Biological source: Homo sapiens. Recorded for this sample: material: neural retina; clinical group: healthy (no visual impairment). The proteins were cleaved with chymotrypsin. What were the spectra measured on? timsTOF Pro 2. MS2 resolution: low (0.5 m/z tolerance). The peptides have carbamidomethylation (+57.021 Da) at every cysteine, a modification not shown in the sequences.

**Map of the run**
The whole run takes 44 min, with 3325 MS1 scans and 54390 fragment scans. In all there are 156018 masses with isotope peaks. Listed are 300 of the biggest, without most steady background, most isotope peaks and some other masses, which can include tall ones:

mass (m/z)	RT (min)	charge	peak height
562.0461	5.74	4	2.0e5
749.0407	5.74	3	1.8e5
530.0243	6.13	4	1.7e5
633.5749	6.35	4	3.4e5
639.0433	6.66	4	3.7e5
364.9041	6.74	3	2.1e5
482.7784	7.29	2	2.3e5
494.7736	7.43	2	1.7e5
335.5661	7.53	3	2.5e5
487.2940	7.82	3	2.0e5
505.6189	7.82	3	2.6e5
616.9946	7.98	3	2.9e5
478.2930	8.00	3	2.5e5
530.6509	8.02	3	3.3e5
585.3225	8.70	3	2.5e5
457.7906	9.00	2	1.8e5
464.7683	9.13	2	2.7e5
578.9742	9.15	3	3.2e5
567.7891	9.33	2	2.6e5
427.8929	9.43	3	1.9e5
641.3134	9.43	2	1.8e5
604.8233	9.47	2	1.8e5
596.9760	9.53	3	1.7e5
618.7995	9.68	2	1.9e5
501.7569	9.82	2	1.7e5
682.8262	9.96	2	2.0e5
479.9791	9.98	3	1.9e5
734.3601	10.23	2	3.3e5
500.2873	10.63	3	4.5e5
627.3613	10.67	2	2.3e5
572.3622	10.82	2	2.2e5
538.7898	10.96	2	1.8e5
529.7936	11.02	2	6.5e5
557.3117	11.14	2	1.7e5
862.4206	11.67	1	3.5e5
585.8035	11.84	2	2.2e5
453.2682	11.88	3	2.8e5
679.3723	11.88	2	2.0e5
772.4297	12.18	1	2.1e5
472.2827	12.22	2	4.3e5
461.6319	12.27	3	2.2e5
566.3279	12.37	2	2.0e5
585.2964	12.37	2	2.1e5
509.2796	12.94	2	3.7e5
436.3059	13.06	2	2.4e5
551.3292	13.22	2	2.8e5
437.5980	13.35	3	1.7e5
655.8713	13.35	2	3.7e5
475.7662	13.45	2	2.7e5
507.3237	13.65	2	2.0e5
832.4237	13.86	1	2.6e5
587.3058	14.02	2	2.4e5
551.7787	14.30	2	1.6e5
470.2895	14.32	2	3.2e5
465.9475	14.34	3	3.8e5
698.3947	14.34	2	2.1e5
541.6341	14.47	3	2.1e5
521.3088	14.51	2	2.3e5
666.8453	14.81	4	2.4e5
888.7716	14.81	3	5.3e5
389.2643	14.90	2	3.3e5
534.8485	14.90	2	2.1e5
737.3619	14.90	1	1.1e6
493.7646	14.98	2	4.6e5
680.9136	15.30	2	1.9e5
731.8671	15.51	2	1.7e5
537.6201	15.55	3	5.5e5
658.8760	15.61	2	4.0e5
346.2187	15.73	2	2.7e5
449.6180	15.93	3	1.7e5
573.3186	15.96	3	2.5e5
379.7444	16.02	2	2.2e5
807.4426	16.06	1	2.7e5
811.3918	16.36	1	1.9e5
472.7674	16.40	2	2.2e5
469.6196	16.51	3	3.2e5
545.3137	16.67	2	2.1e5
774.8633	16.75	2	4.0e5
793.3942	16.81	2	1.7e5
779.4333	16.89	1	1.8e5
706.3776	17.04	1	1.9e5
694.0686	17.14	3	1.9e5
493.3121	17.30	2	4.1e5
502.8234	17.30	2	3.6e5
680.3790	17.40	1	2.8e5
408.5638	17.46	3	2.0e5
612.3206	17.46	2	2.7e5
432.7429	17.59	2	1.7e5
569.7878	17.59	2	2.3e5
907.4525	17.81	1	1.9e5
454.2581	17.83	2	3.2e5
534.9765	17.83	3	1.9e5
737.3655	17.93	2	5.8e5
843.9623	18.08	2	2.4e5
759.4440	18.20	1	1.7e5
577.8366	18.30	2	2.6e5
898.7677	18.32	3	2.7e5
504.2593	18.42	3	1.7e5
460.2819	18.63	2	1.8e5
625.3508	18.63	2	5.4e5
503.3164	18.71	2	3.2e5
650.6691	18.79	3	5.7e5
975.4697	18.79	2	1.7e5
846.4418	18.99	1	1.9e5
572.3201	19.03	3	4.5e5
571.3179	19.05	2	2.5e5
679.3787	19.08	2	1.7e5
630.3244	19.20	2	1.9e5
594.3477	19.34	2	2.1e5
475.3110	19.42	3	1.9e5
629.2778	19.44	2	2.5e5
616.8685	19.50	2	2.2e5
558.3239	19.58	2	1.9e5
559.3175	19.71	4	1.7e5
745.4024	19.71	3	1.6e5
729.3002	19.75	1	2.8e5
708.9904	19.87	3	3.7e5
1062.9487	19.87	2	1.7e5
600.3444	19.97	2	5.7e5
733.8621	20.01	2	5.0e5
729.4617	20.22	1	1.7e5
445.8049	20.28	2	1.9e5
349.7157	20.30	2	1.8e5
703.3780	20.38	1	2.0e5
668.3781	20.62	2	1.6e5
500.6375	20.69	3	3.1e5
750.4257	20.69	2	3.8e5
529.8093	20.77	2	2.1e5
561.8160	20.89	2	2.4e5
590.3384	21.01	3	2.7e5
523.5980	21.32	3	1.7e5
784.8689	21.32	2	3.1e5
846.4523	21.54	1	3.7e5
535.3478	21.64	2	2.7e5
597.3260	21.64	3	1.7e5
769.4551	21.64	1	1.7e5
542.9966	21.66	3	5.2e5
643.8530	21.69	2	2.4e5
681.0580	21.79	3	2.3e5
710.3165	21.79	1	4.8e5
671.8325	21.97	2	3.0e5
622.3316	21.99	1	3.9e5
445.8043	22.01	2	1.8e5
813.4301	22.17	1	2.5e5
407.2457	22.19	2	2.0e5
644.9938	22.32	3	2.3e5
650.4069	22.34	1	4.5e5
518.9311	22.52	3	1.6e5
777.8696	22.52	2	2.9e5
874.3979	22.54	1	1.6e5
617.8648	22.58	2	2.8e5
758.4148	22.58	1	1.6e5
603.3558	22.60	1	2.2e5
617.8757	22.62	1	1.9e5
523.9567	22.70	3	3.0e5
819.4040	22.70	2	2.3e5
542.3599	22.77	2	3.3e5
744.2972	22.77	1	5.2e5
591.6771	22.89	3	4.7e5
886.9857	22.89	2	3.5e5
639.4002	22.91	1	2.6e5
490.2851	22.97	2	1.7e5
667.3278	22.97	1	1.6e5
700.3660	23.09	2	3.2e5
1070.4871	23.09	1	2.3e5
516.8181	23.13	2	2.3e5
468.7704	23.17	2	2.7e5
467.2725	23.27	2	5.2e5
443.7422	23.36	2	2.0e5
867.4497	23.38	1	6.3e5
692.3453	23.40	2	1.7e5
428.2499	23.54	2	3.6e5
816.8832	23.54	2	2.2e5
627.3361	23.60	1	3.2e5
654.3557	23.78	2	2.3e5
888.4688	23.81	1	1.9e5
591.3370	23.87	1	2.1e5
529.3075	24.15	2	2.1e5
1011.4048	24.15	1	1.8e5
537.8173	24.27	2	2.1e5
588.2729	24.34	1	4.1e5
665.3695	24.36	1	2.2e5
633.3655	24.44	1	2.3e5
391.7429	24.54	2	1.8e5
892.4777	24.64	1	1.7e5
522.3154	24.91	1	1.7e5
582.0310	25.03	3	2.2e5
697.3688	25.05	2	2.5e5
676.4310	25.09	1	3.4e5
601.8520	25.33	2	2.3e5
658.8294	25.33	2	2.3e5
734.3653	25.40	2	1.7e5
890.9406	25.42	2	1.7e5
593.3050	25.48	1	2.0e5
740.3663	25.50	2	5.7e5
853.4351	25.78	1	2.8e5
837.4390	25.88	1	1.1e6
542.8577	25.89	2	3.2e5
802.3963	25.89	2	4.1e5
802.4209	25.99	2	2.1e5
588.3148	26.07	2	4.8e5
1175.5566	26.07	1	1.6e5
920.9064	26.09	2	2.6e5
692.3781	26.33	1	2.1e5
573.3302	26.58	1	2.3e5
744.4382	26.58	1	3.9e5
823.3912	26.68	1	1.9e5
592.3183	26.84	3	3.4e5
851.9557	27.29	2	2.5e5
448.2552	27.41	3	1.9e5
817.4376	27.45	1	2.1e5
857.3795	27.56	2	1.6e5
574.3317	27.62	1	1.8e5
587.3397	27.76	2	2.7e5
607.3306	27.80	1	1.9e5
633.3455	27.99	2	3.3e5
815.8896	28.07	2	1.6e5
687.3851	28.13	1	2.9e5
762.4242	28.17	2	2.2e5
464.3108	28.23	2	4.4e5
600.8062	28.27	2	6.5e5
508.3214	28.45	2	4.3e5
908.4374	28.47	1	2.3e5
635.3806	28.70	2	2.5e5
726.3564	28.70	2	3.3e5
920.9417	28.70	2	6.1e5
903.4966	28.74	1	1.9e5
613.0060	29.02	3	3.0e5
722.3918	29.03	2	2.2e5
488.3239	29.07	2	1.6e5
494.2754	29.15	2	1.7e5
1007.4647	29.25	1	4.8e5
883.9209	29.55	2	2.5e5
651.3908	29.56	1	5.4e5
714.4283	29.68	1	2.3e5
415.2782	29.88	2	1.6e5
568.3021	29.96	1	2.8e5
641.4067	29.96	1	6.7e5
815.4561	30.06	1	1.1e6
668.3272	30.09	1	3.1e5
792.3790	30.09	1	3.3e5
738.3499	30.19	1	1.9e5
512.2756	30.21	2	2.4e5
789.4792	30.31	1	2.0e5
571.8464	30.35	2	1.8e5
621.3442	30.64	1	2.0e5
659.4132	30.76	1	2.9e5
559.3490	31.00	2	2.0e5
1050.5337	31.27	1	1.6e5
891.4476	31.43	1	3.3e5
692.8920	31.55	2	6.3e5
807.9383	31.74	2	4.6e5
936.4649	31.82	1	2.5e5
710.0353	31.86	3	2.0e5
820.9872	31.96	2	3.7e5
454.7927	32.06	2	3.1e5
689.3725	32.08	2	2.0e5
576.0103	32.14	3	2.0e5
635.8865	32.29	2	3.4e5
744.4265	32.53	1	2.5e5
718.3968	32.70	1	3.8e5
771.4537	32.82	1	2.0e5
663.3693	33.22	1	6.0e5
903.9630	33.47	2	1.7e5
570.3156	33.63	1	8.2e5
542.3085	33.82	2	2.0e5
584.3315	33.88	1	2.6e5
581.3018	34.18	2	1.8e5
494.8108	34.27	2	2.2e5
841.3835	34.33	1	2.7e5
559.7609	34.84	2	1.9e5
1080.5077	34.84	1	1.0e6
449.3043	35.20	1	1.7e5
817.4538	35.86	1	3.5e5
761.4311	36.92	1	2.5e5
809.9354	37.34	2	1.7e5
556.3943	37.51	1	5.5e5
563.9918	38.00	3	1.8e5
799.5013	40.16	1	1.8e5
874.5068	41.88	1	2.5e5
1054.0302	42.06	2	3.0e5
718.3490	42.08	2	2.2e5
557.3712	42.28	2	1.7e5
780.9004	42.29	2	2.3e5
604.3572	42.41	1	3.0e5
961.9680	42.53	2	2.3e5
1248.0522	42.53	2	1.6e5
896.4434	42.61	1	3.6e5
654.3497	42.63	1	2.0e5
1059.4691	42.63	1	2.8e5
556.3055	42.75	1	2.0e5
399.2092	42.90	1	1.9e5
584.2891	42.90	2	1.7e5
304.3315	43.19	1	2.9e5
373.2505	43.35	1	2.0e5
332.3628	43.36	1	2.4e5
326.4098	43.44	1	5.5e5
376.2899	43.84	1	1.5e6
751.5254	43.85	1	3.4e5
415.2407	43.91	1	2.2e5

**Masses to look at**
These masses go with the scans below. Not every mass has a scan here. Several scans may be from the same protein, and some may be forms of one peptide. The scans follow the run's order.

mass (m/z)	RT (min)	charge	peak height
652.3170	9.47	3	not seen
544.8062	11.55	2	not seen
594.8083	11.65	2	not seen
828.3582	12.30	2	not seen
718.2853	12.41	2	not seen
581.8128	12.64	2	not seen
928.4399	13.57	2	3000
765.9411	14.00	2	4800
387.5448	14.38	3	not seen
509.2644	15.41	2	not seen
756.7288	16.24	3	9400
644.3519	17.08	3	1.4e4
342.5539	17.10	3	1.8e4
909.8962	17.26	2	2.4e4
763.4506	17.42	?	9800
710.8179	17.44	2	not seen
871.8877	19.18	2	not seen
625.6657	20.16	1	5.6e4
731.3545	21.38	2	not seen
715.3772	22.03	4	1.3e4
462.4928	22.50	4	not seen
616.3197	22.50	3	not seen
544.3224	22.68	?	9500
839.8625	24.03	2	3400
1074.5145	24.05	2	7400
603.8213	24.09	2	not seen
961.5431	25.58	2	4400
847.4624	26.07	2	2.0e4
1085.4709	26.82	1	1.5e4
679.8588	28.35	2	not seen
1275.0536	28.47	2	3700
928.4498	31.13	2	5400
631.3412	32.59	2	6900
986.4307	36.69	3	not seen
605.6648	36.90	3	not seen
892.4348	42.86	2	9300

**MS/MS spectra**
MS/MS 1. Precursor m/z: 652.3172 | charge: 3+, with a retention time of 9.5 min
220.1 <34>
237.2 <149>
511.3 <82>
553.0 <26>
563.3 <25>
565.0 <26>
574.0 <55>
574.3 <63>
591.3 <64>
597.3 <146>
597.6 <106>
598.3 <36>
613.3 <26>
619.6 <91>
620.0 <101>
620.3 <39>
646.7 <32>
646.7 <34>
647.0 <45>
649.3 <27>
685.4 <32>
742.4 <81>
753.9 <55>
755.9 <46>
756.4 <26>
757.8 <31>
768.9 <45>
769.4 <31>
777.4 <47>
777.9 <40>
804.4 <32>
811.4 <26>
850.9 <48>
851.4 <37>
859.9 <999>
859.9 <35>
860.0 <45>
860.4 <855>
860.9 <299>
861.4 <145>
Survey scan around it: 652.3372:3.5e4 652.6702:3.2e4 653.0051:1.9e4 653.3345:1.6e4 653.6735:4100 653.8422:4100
ID: VHPDKNQDDADRAQKAF
Match confidence: highly likely
From: DnaJ homolog subfamily C member 8 (DNAJC8, O75937)
Explained peaks: y2 or b2 (237.2), y9++ (511.3), b16+++ (597.3), y16+++ (619.6), y13++ (753.9), y14++ (811.4), y15++ or b15++ (859.9)

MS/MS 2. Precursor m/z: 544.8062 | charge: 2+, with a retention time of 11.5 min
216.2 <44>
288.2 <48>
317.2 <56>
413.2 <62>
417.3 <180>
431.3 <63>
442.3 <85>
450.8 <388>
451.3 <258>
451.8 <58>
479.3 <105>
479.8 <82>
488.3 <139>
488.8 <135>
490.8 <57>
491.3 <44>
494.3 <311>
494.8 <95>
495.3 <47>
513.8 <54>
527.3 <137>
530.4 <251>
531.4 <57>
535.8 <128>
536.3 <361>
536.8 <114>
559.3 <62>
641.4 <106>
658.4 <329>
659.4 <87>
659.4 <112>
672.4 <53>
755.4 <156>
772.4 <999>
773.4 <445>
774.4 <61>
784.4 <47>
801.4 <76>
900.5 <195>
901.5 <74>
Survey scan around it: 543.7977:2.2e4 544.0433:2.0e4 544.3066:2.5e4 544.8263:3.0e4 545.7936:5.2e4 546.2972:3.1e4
ID: TSKNQIERL
Match confidence: almost certain
From: DnaJ homolog subfamily C member 8 (DNAJC8, O75937)
Explained peaks: b4++ (216.2), y2 (288.2), b3 (317.2), b4-H2O (413.2), y3 (417.3), b4 (431.3), y7++ (450.8), b8++ (479.3), y8++ (494.3), y4 (530.4), precursor-H2O++ (535.8), b5 (559.3), y5-NH3 (641.4), y5 (658.4), y5 isotope (659.4), b6 (672.4), y6-NH3 (755.4), y6 (772.4), y6 isotope (773.4), b7-NH3 (784.4), b7 (801.4), y7 (900.5), y7 isotope (901.5)

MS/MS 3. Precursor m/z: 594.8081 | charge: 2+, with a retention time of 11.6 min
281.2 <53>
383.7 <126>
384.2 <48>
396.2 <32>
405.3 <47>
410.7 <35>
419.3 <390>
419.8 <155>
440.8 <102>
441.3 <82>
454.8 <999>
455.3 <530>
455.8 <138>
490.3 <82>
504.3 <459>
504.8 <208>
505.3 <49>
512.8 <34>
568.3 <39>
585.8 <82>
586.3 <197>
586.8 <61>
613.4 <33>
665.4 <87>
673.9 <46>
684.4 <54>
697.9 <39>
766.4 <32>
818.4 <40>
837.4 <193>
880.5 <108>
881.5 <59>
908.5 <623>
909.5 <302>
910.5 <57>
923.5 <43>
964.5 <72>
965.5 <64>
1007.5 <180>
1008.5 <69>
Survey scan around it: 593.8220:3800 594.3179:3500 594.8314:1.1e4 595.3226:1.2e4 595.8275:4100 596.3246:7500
ID: SHGRVGATAAVY
Match confidence: almost certain
From: Histone H2A.Z (H2AZ1, P0C0S5) (or a close relative)
Explained peaks: y2 (281.2), b8++ (383.7), y4-H2O (405.3), b9++ (419.3), b11++ (504.3), precursor-H2O++ (585.8), b7 (665.4), b8 (766.4), b9 (837.4), a10 (880.5), b10 (908.5), b10 isotope (909.5), y10 (964.5), b11 (1007.5), b11 isotope (1008.5)

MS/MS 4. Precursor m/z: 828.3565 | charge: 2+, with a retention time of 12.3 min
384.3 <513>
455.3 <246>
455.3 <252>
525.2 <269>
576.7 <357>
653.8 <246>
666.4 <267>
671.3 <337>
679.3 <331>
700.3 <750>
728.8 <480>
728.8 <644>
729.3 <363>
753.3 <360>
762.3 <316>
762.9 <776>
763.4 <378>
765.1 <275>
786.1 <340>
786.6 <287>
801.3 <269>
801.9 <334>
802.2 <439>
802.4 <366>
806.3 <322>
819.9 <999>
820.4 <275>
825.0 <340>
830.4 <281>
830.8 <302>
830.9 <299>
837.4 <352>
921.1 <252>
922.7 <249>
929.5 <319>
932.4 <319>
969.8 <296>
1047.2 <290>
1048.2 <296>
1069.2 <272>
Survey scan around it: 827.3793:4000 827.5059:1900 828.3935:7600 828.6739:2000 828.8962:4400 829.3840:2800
ID: AQIAAENEEDEHSVN
Match confidence: less likely
From: Rho GDP-dissociation inhibitor 1 (ARHGDIA, P52565), if the peptide is right
Explained peaks: b4 (384.3), b5 (455.3), y6 (700.3), y13++ (728.8)

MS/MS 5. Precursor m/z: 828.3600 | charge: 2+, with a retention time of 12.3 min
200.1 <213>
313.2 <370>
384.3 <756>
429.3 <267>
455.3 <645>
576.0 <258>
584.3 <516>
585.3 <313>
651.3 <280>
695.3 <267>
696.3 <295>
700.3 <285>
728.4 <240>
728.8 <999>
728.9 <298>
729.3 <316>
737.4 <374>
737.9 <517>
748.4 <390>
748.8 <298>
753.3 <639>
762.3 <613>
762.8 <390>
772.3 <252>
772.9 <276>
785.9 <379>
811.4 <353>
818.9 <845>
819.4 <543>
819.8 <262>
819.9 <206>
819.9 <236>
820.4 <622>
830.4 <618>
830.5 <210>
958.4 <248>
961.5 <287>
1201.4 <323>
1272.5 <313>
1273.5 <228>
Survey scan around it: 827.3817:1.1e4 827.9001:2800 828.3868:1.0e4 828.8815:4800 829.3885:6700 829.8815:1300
ID: AQIAAENEEDEHSVN
Match confidence: almost certain
From: Rho GDP-dissociation inhibitor 1 (ARHGDIA, P52565)
Explained peaks: b2 (200.1), b3 (313.2), b4 (384.3), b5 (455.3), b6 (584.3), y5 (585.3), y6 (700.3), y13++ (728.8), b14++ (762.3), precursor-H2O++ (818.9), y8 (958.4), y10 (1201.4), y11 (1272.5), y11 isotope (1273.5)

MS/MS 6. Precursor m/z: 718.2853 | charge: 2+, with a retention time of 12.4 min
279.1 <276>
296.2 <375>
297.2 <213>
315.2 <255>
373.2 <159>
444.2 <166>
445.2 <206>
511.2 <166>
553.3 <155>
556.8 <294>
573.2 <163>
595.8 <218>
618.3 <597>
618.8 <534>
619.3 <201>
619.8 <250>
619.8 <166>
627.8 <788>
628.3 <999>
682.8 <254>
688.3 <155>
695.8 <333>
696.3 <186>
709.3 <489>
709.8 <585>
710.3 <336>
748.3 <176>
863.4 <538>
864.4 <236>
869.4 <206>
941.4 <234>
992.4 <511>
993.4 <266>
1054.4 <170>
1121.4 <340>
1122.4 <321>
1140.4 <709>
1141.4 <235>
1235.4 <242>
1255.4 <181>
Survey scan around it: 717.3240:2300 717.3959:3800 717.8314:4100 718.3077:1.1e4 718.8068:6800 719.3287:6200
ID: AENEEDEHSVNY
Match confidence: almost certain
From: Rho GDP-dissociation inhibitor 1 (ARHGDIA, P52565)
Explained peaks: y2-NH3 (279.1), y2 (296.2), b3 (315.2), b4 (444.2), b5 (573.2), y10++ (618.3), y5 (619.3), b11++ (627.8), y11++ (682.8), b6 (688.3), precursor-H2O++ (709.3), y6 (748.3), y7 (863.4), y7 isotope (864.4), y8 (992.4), y8 isotope (993.4), y9 (1121.4), b10 (1140.4), b10 isotope (1141.4), y10 (1235.4)

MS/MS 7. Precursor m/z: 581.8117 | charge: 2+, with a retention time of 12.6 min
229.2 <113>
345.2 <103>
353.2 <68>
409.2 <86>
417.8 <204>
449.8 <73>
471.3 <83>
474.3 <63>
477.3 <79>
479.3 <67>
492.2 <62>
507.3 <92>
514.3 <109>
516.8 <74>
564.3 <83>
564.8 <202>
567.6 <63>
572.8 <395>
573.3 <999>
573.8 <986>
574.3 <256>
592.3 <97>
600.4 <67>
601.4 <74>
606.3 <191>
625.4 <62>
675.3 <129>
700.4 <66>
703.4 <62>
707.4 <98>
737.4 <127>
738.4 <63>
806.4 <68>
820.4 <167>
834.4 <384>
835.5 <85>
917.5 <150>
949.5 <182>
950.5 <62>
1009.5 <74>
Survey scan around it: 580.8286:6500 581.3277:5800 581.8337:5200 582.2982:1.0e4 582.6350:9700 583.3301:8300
ID: QSLPHENKPL
Match confidence: almost certain
From: Cystatin-B (CSTB, P04080)
Explained peaks: y2 (229.2), b4-NH3 (409.2), y7++ (417.8), y4 (471.3), y8++ (474.3), precursor-H2O++ (572.8), y5 (600.4), b6-NH3 (675.3), y6 (737.4), y6 isotope (738.4), b7 (806.4), y7 (834.4), y7 isotope (835.5), b8-NH3 (917.5)

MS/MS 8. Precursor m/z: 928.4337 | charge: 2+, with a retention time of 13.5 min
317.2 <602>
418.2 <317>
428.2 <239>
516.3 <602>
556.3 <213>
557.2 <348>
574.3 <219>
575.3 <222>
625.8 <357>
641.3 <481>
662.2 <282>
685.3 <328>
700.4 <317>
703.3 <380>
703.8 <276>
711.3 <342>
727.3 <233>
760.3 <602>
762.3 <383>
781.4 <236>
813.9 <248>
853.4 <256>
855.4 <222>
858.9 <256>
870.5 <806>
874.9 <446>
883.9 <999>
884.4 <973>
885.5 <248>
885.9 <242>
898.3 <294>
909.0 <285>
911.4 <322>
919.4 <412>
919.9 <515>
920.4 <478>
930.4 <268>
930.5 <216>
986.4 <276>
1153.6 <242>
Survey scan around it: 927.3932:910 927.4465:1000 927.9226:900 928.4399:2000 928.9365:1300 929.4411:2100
ID: SQTEEQGPEPQEGAAKVA
Match confidence: highly likely
From: APC membrane recruitment protein 2 (AMER2, Q8N7J2)
Explained peaks: y3 or b3 (317.2), a4 (418.2), b4-H2O (428.2), y6 (516.3), b5-H2O (557.2), b5 (575.3), y13++ (641.3), b6-H2O (685.3), b6 (703.3), b7 (760.3), y9-NH3 (853.4), y9 (870.5), b17++ (883.9), precursor-H2O++ (919.9), b9 (986.4), y12 (1153.6)

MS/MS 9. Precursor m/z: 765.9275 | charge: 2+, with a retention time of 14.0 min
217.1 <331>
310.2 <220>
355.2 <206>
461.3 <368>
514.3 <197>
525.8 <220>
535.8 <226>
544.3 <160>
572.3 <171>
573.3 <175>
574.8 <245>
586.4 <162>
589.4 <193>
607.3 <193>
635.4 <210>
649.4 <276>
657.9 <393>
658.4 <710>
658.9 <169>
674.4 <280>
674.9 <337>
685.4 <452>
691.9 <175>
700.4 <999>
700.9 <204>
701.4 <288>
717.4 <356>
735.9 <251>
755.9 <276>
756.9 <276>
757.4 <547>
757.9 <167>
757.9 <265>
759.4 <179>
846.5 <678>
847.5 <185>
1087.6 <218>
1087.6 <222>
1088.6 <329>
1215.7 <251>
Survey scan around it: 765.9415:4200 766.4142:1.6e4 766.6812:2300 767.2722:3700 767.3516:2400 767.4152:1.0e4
ID: SEVKQIEKRDSVL
Match confidence: almost certain
From: DnaJ homolog subfamily C member 8 (DNAJC8, O75937)
Explained peaks: b2 (217.1), a5 or y9++ (544.3), b5 (572.3), y5 (589.4), b10++ (607.3), y11++ (657.9), b6 (685.4), b12++ or y6-NH3 (700.4), y6 (717.4), precursor-H2O++ (756.9), y7 (846.5), y7 isotope (847.5), y9 (1087.6), y10 (1215.7)

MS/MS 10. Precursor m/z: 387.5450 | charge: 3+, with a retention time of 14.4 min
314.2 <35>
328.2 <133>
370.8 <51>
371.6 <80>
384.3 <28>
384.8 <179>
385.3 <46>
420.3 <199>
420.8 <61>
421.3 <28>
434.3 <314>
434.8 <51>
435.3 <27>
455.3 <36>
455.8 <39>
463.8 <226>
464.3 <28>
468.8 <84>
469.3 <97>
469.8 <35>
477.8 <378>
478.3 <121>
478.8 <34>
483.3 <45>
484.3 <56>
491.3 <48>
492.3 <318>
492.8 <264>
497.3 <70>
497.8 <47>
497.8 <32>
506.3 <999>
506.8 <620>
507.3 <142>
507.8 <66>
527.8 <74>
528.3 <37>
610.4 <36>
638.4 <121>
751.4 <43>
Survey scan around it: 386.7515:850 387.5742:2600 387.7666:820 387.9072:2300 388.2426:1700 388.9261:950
ID: RVNREIVSGM
Match confidence: highly likely
From: Rho GDP-dissociation inhibitor 1 (ARHGDIA, P52565)
Explained peaks: b5++ (328.2), b6++ (384.8), b7++ (434.3), b8-H2O++ (468.8), b8++ (477.8), y5 or b9++ (506.3), b5-NH3 (638.4)

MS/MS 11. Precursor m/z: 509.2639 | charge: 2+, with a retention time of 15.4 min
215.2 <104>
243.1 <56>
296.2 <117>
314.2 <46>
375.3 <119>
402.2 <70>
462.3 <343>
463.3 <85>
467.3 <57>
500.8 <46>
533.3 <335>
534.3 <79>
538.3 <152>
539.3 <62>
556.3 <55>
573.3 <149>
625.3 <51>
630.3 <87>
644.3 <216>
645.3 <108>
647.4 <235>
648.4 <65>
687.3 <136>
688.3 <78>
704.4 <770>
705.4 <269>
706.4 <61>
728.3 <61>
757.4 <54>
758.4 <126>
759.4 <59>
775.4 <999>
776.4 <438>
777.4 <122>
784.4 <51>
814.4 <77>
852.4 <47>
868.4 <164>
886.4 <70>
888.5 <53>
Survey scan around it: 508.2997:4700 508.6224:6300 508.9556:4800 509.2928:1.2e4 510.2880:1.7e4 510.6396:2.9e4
ID: ELAGNASKDL
Match confidence: almost certain
From: Histone H2A.Z (H2AZ1, P0C0S5) (or a close relative)
Explained peaks: a2 (215.2), b2 (243.1), b3-H2O (296.2), b3 (314.2), y3 (375.3), y4 (462.3), y4 isotope (463.3), b5-H2O (467.3), y5 (533.3), y5 isotope (534.3), b6-H2O (538.3), b6 (556.3), b7-H2O (625.3), y6-NH3 (630.3), y6 (647.4), y6 isotope (648.4), y7-NH3 (687.3), y7-NH3 isotope (688.3), y7 (704.4), y7 isotope (705.4), y8-H2O (757.4), y8-NH3 (758.4), y8-NH3 isotope (759.4), y8 (775.4), y8 isotope (776.4), b9-H2O (868.4), b9 (886.4), y9 (888.5)

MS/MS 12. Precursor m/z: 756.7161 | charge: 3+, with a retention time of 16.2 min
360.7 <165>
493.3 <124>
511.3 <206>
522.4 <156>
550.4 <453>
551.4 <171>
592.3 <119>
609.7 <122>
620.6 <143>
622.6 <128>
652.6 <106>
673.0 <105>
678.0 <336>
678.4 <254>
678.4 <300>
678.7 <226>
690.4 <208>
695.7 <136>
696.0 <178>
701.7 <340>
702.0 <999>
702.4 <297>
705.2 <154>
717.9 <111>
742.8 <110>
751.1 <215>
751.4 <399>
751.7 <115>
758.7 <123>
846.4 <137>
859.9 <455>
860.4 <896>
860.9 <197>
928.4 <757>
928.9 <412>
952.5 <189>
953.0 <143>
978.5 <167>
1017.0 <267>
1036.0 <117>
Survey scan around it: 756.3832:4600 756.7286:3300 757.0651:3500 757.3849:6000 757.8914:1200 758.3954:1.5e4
ID: SILVHPDKNQDDADRAQKAF
Match confidence: highly likely
From: DnaJ homolog subfamily C member 8 (DNAJC8, O75937)
Explained peaks: y6++ (360.7), y4 (493.3), a5 (522.4), b5 (550.4), b5 isotope (551.4), y17+++ (652.6), b12-H2O++ (673.0), b18+++ (678.0), b19+++ (702.0), y6-H2O (702.4), precursor-H2O+++ (751.1), y15++ (859.9), y16++ (928.4), b17++ (952.5), y17++ (978.5), b18++ (1017.0)

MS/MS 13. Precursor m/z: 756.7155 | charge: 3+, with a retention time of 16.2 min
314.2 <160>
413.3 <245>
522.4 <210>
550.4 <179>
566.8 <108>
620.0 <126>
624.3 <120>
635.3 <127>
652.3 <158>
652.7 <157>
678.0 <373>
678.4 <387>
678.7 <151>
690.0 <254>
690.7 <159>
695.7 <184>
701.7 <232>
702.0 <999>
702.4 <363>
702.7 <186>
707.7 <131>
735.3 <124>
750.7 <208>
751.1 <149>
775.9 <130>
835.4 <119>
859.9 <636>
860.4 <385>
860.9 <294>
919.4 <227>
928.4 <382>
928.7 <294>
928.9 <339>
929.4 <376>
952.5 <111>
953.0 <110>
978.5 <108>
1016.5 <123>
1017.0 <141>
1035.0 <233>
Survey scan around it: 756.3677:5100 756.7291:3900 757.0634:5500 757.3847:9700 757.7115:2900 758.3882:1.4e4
Same precursor as scan 12 and at about the same time. Shared peaks include scan 12's b5, b17++, b18++, b18+++, b19+++, y15++, y16++ and y17+++.
ID: SILVHPDKNQDDADRAQKAF
Match confidence: almost certain
From: DnaJ homolog subfamily C member 8 (DNAJC8, O75937)
Explained peaks: b3 (314.2), b4 (413.3), a5 (522.4), b5 (550.4), b10++ (566.8), y17+++ (652.7), b18+++ (678.4), y12++ (690.0), b19+++ (702.0), y6-H2O (702.4), precursor-H2O+++ (751.1), y7 (835.4), y15++ (859.9), y16++ (928.4), b17++ (952.5), b18++ (1017.0), y18++ (1035.0)

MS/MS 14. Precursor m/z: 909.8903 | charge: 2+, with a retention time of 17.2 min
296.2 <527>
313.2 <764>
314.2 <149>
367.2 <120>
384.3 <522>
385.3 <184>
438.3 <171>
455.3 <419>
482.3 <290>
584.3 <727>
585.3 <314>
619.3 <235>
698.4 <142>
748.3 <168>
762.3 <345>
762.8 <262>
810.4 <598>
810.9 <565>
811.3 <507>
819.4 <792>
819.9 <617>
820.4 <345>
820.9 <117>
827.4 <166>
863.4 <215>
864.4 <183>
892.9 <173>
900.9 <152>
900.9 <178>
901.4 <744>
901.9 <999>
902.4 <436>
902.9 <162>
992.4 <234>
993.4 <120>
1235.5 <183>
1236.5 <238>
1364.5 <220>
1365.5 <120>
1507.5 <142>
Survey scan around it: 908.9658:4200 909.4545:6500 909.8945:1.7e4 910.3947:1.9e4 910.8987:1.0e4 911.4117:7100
Compared with scan 5, this peptide measures about 163.06 Da heavier. The peaks in common include scan 5's b3, b4, b5, b6 and b14++. Moved by the same mass: that scan's y5 to 748.3 (y6 here), y6 to 863.4 (y7 here), y10 to 1364.5 (y11 here).
ID: AQIAAENEEDEHSVNY
Match confidence: almost certain
From: Rho GDP-dissociation inhibitor 1 (ARHGDIA, P52565)
Explained peaks: y2 (296.2), b3 (313.2), b4-NH3 (367.2), b4 (384.3), b4 isotope (385.3), b5-NH3 (438.3), b5 (455.3), y4 (482.3), b6 (584.3), b6 isotope (585.3), y5 (619.3), b7 (698.4), y6 (748.3), b14++ (762.3), y14++ or b8-NH3 (810.4), b15++ (819.4), b8 (827.4), y7 (863.4), precursor-H2O++ (900.9), y8 (992.4), y8 isotope (993.4), y10 (1235.5), y11 (1364.5), y11 isotope (1365.5)

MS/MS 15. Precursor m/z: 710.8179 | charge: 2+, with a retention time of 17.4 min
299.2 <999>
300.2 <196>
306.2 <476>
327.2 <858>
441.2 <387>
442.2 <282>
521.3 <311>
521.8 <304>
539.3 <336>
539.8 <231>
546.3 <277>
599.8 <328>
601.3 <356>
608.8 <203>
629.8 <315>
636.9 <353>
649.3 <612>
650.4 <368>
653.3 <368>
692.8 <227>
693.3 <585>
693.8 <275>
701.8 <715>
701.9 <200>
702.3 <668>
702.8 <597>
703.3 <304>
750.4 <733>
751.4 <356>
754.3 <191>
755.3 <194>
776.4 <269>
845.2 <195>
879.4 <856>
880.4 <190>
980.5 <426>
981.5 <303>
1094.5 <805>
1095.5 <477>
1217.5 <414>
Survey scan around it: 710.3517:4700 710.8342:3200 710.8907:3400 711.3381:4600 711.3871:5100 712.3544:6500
ID: YYNTETKQSTW
Match confidence: almost certain
From: Pre-mRNA-processing factor 40 homolog A (PRPF40A, O75400)
Explained peaks: a2 (299.2), y2 (306.2), b2 (327.2), b3 (441.2), y4 (521.3), b10++ (608.8), y5 (649.3), b5-H2O (653.3), precursor-H2O++ (701.8), y6 (750.4), y6 isotope (751.4), b6-H2O (754.3), b6-NH3 (755.3), y7 (879.4), y7 isotope (880.4), y8 (980.5), y8 isotope (981.5), y9 (1094.5), y9 isotope (1095.5)

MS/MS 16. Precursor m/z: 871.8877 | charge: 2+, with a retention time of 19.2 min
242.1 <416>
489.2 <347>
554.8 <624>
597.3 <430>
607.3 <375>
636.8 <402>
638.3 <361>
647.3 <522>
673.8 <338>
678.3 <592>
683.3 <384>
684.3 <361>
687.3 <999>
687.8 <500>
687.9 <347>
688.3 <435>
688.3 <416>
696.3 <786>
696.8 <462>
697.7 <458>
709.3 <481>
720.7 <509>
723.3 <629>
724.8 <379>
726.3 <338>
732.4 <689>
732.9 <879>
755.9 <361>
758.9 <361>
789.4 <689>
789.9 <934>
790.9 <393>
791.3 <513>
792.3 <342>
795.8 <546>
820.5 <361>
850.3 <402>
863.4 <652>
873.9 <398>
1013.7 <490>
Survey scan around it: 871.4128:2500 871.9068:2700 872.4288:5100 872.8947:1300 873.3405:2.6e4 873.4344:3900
ID: SNTGEETSKQETVADF
Match confidence: about even
From: Pre-mRNA-processing factor 40 homolog A (PRPF40A, O75400), if the peptide is right
Explained peaks: b5 (489.2)

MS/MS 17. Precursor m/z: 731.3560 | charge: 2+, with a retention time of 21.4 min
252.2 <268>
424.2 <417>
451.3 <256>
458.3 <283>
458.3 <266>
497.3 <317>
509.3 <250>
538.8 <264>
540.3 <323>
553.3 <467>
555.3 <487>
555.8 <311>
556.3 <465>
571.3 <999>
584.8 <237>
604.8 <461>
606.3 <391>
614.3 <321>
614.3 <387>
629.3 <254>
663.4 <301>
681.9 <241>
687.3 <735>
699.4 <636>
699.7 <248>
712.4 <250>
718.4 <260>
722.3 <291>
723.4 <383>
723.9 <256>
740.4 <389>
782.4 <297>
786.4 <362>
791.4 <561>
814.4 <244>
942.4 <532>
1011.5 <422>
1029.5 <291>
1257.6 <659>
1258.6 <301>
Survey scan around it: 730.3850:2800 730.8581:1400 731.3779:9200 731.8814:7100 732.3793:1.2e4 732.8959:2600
ID: TSTPAIQDQSVEVS
Match confidence: almost certain
From: Pre-mRNA-processing factor 40 homolog A (PRPF40A, O75400)
Explained peaks: b5 (458.3), b6-H2O (553.3), b6 (571.3), b7 (699.4), precursor-H2O++ (722.3), b8 (814.4), b9 (942.4), b10-H2O (1011.5), b10 (1029.5), b12 (1257.6), b12 isotope (1258.6)

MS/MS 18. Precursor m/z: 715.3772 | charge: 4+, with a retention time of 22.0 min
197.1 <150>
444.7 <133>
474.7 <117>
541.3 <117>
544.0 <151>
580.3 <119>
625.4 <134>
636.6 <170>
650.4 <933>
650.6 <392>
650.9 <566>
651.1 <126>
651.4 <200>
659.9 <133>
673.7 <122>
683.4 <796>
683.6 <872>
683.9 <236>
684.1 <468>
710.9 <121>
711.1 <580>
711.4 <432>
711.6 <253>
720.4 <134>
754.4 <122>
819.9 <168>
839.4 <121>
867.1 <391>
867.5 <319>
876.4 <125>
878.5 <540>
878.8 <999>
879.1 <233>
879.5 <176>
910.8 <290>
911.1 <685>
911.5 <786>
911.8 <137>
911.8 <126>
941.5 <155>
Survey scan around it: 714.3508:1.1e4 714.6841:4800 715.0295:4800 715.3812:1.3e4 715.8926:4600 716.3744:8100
ID: KPPAQKSIQEIQELDKDDESLRKY
Match confidence: highly likely
From: Rho GDP-dissociation inhibitor 1 (ARHGDIA, P52565)
Explained peaks: b6 (650.6), precursor-H2O++++ (711.1), y22+++ (878.8), y7 (910.8), y23+++ (911.1)

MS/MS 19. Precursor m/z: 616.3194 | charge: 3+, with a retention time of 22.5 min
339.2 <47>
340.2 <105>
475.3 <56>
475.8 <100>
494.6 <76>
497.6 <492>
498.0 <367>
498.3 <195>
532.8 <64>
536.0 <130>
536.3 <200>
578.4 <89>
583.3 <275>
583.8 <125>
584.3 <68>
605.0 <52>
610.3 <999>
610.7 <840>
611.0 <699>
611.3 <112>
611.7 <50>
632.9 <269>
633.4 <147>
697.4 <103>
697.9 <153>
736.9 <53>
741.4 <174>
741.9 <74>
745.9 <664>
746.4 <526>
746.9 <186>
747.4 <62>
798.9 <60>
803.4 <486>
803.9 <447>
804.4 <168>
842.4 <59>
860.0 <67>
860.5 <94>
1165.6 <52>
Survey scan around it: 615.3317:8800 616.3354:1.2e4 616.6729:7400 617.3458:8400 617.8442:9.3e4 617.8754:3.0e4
ID: QIDPEVTDEEIKKRF
Match confidence: almost certain
From: DnaJ homolog subfamily C member 8 (DNAJC8, O75937)
Explained peaks: b3-H2O (339.2), b3-NH3 (340.2), y7++ (475.3), y12+++ (497.6), y8++ (532.8), y13+++ (536.3), y4 (578.4), b5 or y9++ (583.3), precursor-H2O+++ (610.3), y10++ (632.9), y11++ (697.4), y12-H2O++ (736.9), y12++ (745.9), y13++ (803.4), y14++ (860.0), y9 (1165.6)

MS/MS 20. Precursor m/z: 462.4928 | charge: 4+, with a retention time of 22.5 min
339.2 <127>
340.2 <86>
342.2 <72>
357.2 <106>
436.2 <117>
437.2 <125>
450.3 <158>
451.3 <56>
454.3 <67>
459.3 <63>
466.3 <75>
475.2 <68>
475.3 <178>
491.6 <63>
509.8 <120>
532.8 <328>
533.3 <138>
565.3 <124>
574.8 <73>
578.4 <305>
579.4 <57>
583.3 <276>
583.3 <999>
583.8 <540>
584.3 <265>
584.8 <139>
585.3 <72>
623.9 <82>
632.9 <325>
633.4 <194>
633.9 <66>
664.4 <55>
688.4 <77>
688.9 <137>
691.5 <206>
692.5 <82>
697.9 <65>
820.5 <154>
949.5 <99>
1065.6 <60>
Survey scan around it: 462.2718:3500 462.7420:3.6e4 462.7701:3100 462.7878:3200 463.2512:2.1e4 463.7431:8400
The same neutral mass as scan 19, in a different charge state and at about the same time. The peaks in common include that scan's y4, y7++, y8++ and y10++.
ID: QIDPEVTDEEIKKRF
Match confidence: almost certain
From: DnaJ homolog subfamily C member 8 (DNAJC8, O75937)
Explained peaks: b3-H2O (339.2), b3 (357.2), b4-H2O (436.2), b4-NH3 (437.2), y3 (450.3), y3 isotope (451.3), b4 (454.3), y7-H2O++ (466.3), y7++ (475.3), y8++ (532.8), b5-H2O (565.3), y4 (578.4), y4 isotope (579.4), b5 or y9++ (583.3), y10-H2O++ (623.9), y10++ (632.9), b6-H2O (664.4), y11-H2O++ (688.4), y5 (691.5), y5 isotope (692.5), y6 (820.5), y7 (949.5)

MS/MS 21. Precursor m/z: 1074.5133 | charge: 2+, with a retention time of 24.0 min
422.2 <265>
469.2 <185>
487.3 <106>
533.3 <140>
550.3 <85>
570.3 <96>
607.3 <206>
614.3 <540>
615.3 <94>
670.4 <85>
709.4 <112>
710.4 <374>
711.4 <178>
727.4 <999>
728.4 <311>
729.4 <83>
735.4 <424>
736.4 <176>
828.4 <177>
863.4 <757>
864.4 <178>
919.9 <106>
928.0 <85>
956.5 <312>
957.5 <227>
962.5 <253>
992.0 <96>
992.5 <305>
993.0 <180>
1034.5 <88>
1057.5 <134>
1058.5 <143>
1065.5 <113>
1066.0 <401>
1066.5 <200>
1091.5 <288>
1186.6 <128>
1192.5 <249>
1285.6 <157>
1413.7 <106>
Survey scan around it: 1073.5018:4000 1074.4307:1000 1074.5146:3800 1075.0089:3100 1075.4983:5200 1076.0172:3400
ID: ATNAQQITQTEVQQGQQQF
Match confidence: almost certain
From: a variant or close relative of Nuclear transcription factor Y subunit gamma (NFYC, Q13952)
Explained peaks: y3 (422.2), b5-NH3 (469.2), y4-NH3 (533.3), y4 (550.3), y5 (607.3), b6 (614.3), b6 isotope (615.3), b7-H2O (709.4), b7-NH3 (710.4), b7-NH3 isotope (711.4), b7 (727.4), b7 isotope (728.4), y6 (735.4), y6 isotope (736.4), b8 (828.4), y7 (863.4), y7 isotope (864.4), b9 (956.5), b9 isotope (957.5), y8 (962.5), b10 (1057.5), precursor-H2O++ (1066.0), y9 (1091.5), b11 (1186.6), y10 (1192.5), b12 (1285.6), b13 (1413.7)

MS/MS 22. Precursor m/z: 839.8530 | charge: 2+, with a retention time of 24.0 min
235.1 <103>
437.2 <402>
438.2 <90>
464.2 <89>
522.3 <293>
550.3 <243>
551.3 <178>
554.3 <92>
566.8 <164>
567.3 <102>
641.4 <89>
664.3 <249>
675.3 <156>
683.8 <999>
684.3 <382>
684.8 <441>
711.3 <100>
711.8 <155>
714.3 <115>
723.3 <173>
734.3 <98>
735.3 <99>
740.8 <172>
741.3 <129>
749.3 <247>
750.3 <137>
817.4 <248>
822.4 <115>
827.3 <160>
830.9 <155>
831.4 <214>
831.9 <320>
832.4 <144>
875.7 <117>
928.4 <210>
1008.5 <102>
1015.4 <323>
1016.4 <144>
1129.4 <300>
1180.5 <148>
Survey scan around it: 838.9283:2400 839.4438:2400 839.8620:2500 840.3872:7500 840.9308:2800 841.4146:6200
ID: SFSDLNSTRGDADMY
Match confidence: almost certain
From: Emerin (EMD, P50402)
Explained peaks: b2 (235.1), b4 (437.2), b4 isotope (438.2), a5 (522.3), b5 (550.3), b6 (664.3), b13++ (683.8), b7-NH3 (734.3), b14++ (749.3), y7 (827.3), precursor-H2O++ (830.9), y8 (928.4), b9 (1008.5), y9 (1015.4), y9 isotope (1016.4), y10 (1129.4), b11 (1180.5)

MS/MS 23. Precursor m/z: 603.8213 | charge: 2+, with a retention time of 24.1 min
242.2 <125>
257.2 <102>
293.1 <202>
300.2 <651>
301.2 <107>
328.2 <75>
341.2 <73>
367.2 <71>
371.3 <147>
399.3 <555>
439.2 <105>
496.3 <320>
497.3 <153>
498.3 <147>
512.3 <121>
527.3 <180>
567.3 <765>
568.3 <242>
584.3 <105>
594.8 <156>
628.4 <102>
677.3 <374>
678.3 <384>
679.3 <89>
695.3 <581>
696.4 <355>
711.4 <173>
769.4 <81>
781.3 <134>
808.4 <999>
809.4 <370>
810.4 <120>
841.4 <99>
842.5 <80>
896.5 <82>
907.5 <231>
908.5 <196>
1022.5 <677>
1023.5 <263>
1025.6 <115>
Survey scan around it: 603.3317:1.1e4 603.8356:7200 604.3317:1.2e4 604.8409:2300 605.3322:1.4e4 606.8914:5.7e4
ID: ALDVIQAGKEY
Match confidence: almost certain
From: DnaJ homolog subfamily C member 8 (DNAJC8, O75937)
Explained peaks: y2-H2O (293.1), b3 (300.2), a4 (371.3), b4 (399.3), y3 (439.2), y4 (496.3), b5 (512.3), y5 (567.3), y5 isotope (568.3), precursor-H2O++ (594.8), y6-NH3 (678.3), y6-NH3 isotope (679.3), y6 (695.3), b7 (711.4), y7 (808.4), y7 isotope (809.4), b9 (896.5), y8 (907.5), y9 (1022.5), y9 isotope (1023.5), b10 (1025.6)

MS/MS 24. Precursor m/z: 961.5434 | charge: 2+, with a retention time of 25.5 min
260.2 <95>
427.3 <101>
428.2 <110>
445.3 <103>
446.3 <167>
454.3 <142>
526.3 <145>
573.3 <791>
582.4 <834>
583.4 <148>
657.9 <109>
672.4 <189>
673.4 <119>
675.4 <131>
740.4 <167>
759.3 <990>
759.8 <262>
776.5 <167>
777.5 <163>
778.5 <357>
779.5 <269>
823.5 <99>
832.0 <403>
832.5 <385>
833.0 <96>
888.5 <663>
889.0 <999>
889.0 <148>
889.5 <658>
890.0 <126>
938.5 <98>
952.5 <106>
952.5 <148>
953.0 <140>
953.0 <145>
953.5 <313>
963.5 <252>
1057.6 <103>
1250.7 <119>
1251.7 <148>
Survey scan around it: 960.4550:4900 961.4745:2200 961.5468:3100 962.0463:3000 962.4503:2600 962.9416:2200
ID: IRLAQPVSGTQVVQGQIQ
Match confidence: almost certain
From: Nuclear transcription factor Y subunit gamma (NFYC, Q13952)
Explained peaks: y2 (260.2), y4-H2O (427.3), y4-NH3 (428.2), y4 (445.3), b4 (454.3), y5 (573.3), b5 (582.4), b5 isotope (583.4), y6 (672.4), b13++ (675.4), b7 (778.5), b16++ (832.0), b17++ (888.5), precursor-H2O++ (952.5), y10 (1057.6), b12 (1250.7)

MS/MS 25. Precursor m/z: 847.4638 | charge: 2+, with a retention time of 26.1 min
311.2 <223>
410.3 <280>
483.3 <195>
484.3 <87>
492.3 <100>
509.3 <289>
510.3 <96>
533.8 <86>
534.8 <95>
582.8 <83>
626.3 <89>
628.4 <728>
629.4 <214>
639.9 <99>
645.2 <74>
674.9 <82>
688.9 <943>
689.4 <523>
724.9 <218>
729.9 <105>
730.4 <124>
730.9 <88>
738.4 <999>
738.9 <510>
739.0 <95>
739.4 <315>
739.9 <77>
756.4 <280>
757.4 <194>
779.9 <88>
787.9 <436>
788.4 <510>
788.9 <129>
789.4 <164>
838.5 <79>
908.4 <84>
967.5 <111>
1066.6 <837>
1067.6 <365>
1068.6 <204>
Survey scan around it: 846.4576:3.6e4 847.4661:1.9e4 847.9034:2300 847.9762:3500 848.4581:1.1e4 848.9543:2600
ID: GRVAVSADPNVPNVVVT
Match confidence: highly likely
From: Rho GDP-dissociation inhibitor 1 (ARHGDIA, P52565)
Explained peaks: b5 (483.3), b5 isotope (484.3), b11++ (533.8), y6 (628.4), y6 isotope (629.4), b14++ (688.9), b8-H2O or b15++ (738.4), b8 (756.4), b16++ (787.9), precursor-H2O++ (838.5), b10 (967.5), b11 (1066.6), b11 isotope (1067.6)

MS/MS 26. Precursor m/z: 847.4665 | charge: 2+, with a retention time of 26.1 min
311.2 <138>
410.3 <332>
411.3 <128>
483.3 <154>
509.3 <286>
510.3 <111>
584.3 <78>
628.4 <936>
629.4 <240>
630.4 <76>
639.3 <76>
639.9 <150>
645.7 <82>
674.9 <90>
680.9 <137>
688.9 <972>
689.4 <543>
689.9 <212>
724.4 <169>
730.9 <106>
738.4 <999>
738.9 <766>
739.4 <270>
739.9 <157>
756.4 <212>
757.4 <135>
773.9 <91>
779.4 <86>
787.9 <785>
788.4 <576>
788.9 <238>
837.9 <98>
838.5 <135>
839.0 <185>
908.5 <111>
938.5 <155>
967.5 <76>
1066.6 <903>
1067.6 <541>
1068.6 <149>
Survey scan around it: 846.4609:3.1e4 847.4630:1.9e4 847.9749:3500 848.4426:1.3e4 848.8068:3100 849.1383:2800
Same precursor as scan 25 and at about the same time. The peaks in common include scan 25's b5, b8, b10, b11, b14++, b16++ and y6.
ID: GRVAVSADPNVPNVVVT
Match confidence: almost certain
From: Rho GDP-dissociation inhibitor 1 (ARHGDIA, P52565)
Explained peaks: b5 (483.3), y6 (628.4), y6 isotope (629.4), b13++ (639.3), b14++ (688.9), b8-H2O or b15++ (738.4), b8 (756.4), b8 isotope (757.4), b16++ (787.9), precursor-H2O++ (838.5), y9 (938.5), b10 (967.5), b11 (1066.6), b11 isotope (1067.6)

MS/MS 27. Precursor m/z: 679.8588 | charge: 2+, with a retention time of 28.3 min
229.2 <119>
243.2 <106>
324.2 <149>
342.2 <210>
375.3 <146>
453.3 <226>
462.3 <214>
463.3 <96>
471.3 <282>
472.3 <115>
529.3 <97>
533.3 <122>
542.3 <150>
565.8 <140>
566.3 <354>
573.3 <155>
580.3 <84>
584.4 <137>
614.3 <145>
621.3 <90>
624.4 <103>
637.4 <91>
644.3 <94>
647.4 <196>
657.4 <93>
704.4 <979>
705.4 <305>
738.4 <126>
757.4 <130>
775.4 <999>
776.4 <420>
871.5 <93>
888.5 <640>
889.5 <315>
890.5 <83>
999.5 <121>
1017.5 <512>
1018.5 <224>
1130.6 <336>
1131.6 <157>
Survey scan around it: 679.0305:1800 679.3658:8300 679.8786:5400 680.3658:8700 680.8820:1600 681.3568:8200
Compared with scan 11, this peptide measures about 341.19 Da heavier. Shared peaks include that scan's y3, y4, y5, y6, y7, y8 and y9. Shifted by that mass: scan 11's b2 to 584.4 (b5 here).
ID: EVLELAGNASKDL
Match confidence: almost certain
From: Histone H2A.Z (H2AZ1, P0C0S5) (or a close relative)
Explained peaks: b2 (229.2), b3-H2O (324.2), b3 (342.2), y3 (375.3), b4-H2O (453.3), y4 (462.3), b4 (471.3), b4 isotope (472.3), y5 (533.3), y11++ (565.8), b5 (584.4), b12++ (614.3), b6-H2O (637.4), y6 (647.4), y7 (704.4), y7 isotope (705.4), y8-H2O (757.4), y8 (775.4), y8 isotope (776.4), y9-NH3 (871.5), y9 (888.5), y9 isotope (889.5), y10-H2O (999.5), y10 (1017.5), y10 isotope (1018.5), y11 (1130.6), y11 isotope (1131.6)

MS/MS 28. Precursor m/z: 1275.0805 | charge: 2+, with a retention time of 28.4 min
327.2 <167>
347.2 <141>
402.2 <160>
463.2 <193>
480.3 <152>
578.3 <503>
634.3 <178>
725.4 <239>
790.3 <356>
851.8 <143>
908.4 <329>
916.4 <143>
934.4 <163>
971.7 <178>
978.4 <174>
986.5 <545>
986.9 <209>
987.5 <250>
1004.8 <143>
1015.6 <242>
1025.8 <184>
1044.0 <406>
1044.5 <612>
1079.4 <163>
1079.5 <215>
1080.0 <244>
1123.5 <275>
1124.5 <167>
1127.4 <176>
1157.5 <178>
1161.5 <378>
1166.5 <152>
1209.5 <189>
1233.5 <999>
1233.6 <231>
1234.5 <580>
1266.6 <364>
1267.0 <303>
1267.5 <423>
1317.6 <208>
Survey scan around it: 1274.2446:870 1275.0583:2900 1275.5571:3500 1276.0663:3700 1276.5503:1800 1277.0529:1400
ID: DLYADPDGSPATLPGGKDNEETSSL
Match confidence: highly likely
From: APC membrane recruitment protein 2 (AMER2, Q8N7J2)
Explained peaks: b4 (463.2), b5 (578.3), b7 (790.3), y17++ (851.8), b9-H2O (916.4), b9 (934.4), y20++ (986.5), y21++ (1044.5), y10 (1079.5), y22++ (1080.0), y23++ (1161.5), b24++ (1209.5), y12 (1233.5), precursor-H2O++ (1266.6), precursor-NH3++ (1267.0)

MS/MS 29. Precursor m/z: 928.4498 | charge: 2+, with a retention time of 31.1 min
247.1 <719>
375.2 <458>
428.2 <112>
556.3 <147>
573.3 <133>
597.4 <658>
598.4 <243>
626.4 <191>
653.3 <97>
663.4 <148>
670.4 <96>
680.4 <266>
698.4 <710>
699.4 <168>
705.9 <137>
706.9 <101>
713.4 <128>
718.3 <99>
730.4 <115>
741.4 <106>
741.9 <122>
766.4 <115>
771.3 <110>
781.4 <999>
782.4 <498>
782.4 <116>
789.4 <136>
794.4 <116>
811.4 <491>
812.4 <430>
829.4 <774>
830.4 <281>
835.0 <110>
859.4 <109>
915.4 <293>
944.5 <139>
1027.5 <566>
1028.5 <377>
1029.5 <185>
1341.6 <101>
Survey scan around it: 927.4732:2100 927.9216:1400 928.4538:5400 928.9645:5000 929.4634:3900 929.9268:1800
ID: QIQQVTMPAGQDLAQPM
Match confidence: highly likely
From: Nuclear transcription factor Y subunit gamma (NFYC, Q13952)
Explained peaks: y2 (247.1), y3 (375.2), y4-H2O (428.2), b5 (597.4), b5 isotope (598.4), a6 (670.4), b6-H2O (680.4), b6 (698.4), b6 isotope (699.4), b7-H2O (811.4), b7 (829.4), b7 isotope (830.4), y8 (859.4), y10 (1027.5), y10 isotope (1028.5), y13-NH3 (1341.6)

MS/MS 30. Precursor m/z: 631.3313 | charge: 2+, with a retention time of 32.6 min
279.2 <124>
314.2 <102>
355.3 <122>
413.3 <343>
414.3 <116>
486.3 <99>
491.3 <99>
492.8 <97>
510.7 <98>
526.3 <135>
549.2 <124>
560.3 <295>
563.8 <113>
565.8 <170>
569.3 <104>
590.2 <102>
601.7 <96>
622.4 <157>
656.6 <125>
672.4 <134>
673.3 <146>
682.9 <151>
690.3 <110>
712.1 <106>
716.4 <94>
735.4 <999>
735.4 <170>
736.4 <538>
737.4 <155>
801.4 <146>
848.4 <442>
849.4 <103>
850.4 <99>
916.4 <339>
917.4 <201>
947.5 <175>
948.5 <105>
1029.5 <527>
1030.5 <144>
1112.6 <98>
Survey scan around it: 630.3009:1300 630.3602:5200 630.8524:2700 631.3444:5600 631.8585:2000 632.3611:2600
ID: VKEPAFEDITL
Match confidence: highly likely
From: Pre-mRNA-processing factor 40 homolog A (PRPF40A, O75400)
Explained peaks: b10++ (565.8), y5 (590.2), precursor-H2O++ (622.4), b6 (672.4), y6 (737.4), b7 (801.4), b8 (916.4), b8 isotope (917.4), b9 (1029.5), b9 isotope (1030.5), b10-H2O (1112.6)

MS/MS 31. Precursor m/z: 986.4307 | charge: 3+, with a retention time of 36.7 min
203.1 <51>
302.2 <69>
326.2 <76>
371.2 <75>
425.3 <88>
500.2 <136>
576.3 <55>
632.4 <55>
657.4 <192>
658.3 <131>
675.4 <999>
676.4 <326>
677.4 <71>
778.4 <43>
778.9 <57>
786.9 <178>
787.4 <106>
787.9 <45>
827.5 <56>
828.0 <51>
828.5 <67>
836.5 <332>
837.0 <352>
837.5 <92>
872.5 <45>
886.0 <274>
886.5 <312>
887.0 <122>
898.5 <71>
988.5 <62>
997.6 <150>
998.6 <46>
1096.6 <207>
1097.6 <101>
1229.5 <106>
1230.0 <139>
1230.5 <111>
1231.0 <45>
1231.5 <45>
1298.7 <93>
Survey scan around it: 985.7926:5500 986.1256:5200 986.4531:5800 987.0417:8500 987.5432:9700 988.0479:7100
ID: [Acetyl]-AEQEPTAEQLAQIAAENEEDEHSVNY
Match confidence: about even
From: Rho GDP-dissociation inhibitor 1 (ARHGDIA, P52565), if the peptide is right
Explained peaks: b3 (371.2), b4 (500.2), b8 (898.5), b20-H2O++ (1096.6), y22++ or b22-H2O++ (1229.5)

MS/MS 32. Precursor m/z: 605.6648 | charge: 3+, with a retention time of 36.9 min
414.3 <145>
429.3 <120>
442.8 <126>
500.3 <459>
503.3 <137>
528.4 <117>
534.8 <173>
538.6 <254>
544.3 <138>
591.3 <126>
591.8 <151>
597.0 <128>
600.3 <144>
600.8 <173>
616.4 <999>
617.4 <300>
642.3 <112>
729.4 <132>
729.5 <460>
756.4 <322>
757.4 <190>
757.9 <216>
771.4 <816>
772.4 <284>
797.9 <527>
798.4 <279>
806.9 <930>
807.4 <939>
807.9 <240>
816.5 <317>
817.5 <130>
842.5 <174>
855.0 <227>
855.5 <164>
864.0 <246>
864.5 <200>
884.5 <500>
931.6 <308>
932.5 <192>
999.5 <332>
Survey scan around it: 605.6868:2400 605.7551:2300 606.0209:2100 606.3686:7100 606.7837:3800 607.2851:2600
ID: AIRGDEELDSLIKATIA
Match confidence: almost certain
From: Histone H2A.Z (H2AZ1, P0C0S5) (or a close relative)
Explained peaks: b8++ (442.8), b9++ (500.3), y5 (503.3), b10-H2O++ (534.8), b11-H2O++ (591.3), b11++ (600.3), y6 (616.4), y6 isotope (617.4), b6 (642.3), y7 (729.5), b14++ (756.4), b7 (771.4), b7 isotope (772.4), b15-H2O++ (797.9), b15++ (806.9), y8 (816.5), y8 isotope (817.5), b8 (884.5), y9 (931.6), y9 isotope (932.5), b9 (999.5)

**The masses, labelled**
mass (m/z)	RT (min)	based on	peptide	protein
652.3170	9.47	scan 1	VHPDKNQDDADRAQKAF	DNAJC8
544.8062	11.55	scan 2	TSKNQIERL	DNAJC8
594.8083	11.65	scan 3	SHGRVGATAAVY	H2AZ1 (or a close relative)
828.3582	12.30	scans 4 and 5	AQIAAENEEDEHSVN	ARHGDIA
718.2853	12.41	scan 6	AENEEDEHSVNY	ARHGDIA
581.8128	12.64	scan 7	QSLPHENKPL	CSTB
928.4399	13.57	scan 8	SQTEEQGPEPQEGAAKVA	AMER2
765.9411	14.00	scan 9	SEVKQIEKRDSVL	DNAJC8
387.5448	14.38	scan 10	RVNREIVSGM	ARHGDIA
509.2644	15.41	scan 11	ELAGNASKDL	H2AZ1 (or a close relative)
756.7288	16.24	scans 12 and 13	SILVHPDKNQDDADRAQKAF	DNAJC8
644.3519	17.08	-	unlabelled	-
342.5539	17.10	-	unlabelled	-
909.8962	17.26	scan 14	AQIAAENEEDEHSVNY	ARHGDIA
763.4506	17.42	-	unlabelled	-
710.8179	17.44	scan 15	YYNTETKQSTW	PRPF40A
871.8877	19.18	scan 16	SNTGEETSKQETVADF (only a guess)	PRPF40A, if the peptide is right
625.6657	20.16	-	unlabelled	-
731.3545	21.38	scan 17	TSTPAIQDQSVEVS	PRPF40A
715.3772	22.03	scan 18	KPPAQKSIQEIQELDKDDESLRKY	ARHGDIA
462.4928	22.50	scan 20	QIDPEVTDEEIKKRF	DNAJC8
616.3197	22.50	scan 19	QIDPEVTDEEIKKRF	DNAJC8
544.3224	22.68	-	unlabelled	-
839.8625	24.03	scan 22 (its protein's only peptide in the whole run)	SFSDLNSTRGDADMY	EMD (rests on one peptide)
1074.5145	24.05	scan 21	ATNAQQITQTEVQQGQQQF	a variant or close relative of NFYC
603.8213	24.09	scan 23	ALDVIQAGKEY	DNAJC8
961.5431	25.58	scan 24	IRLAQPVSGTQVVQGQIQ	NFYC
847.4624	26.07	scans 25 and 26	GRVAVSADPNVPNVVVT	ARHGDIA
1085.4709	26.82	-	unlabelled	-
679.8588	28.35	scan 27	EVLELAGNASKDL	H2AZ1 (or a close relative)
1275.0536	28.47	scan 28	DLYADPDGSPATLPGGKDNEETSSL	AMER2
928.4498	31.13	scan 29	QIQQVTMPAGQDLAQPM	NFYC
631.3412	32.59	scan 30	VKEPAFEDITL	PRPF40A
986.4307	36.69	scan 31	[Acetyl]-AEQEPTAEQLAQIAAENEEDEHSVNY (only a guess)	ARHGDIA, if the peptide is right
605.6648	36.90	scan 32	AIRGDEELDSLIKATIA	H2AZ1 (or a close relative)
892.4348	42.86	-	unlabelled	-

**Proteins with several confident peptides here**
- Scans 1, 2, 9, 12, 13, 19, 20 and 23: 6 peptides of DnaJ homolog subfamily C member 8 (DNAJC8, O75937). These scans cover residues 25-46, 63-77, 81-100 and 119-129 of its 253 residues.
- Scans 3, 11, 27 and 32: 4 peptides of Histone H2A.Z (H2AZ1, P0C0S5). These scans cover residues 43-54, 65-77 and 90-106 of its 128 residues. Each could also come from a close relative.
- Scans 5, 6, 10, 14, 18, 25 and 26: 6 peptides of Rho GDP-dissociation inhibitor 1 (ARHGDIA, P52565). These scans cover residues 12-51, 57-73 and 117-126 of its 204 residues. Scans 4 and 31 may belong here too.
- Scans 8 and 28: 2 peptides of APC membrane recruitment protein 2 (AMER2, Q8N7J2). These scans cover residues 444-461 and 557-581 of its 671 residues.
- Scans 15, 17 and 30: 3 peptides of Pre-mRNA-processing factor 40 homolog A (PRPF40A, O75400). These scans cover residues 158-168, 343-356 and 775-785 of its 957 residues. Scan 16 may belong here too.
- Scans 21, 24 and 29: 3 peptides of Nuclear transcription factor Y subunit gamma (NFYC, Q13952) or of its close relatives.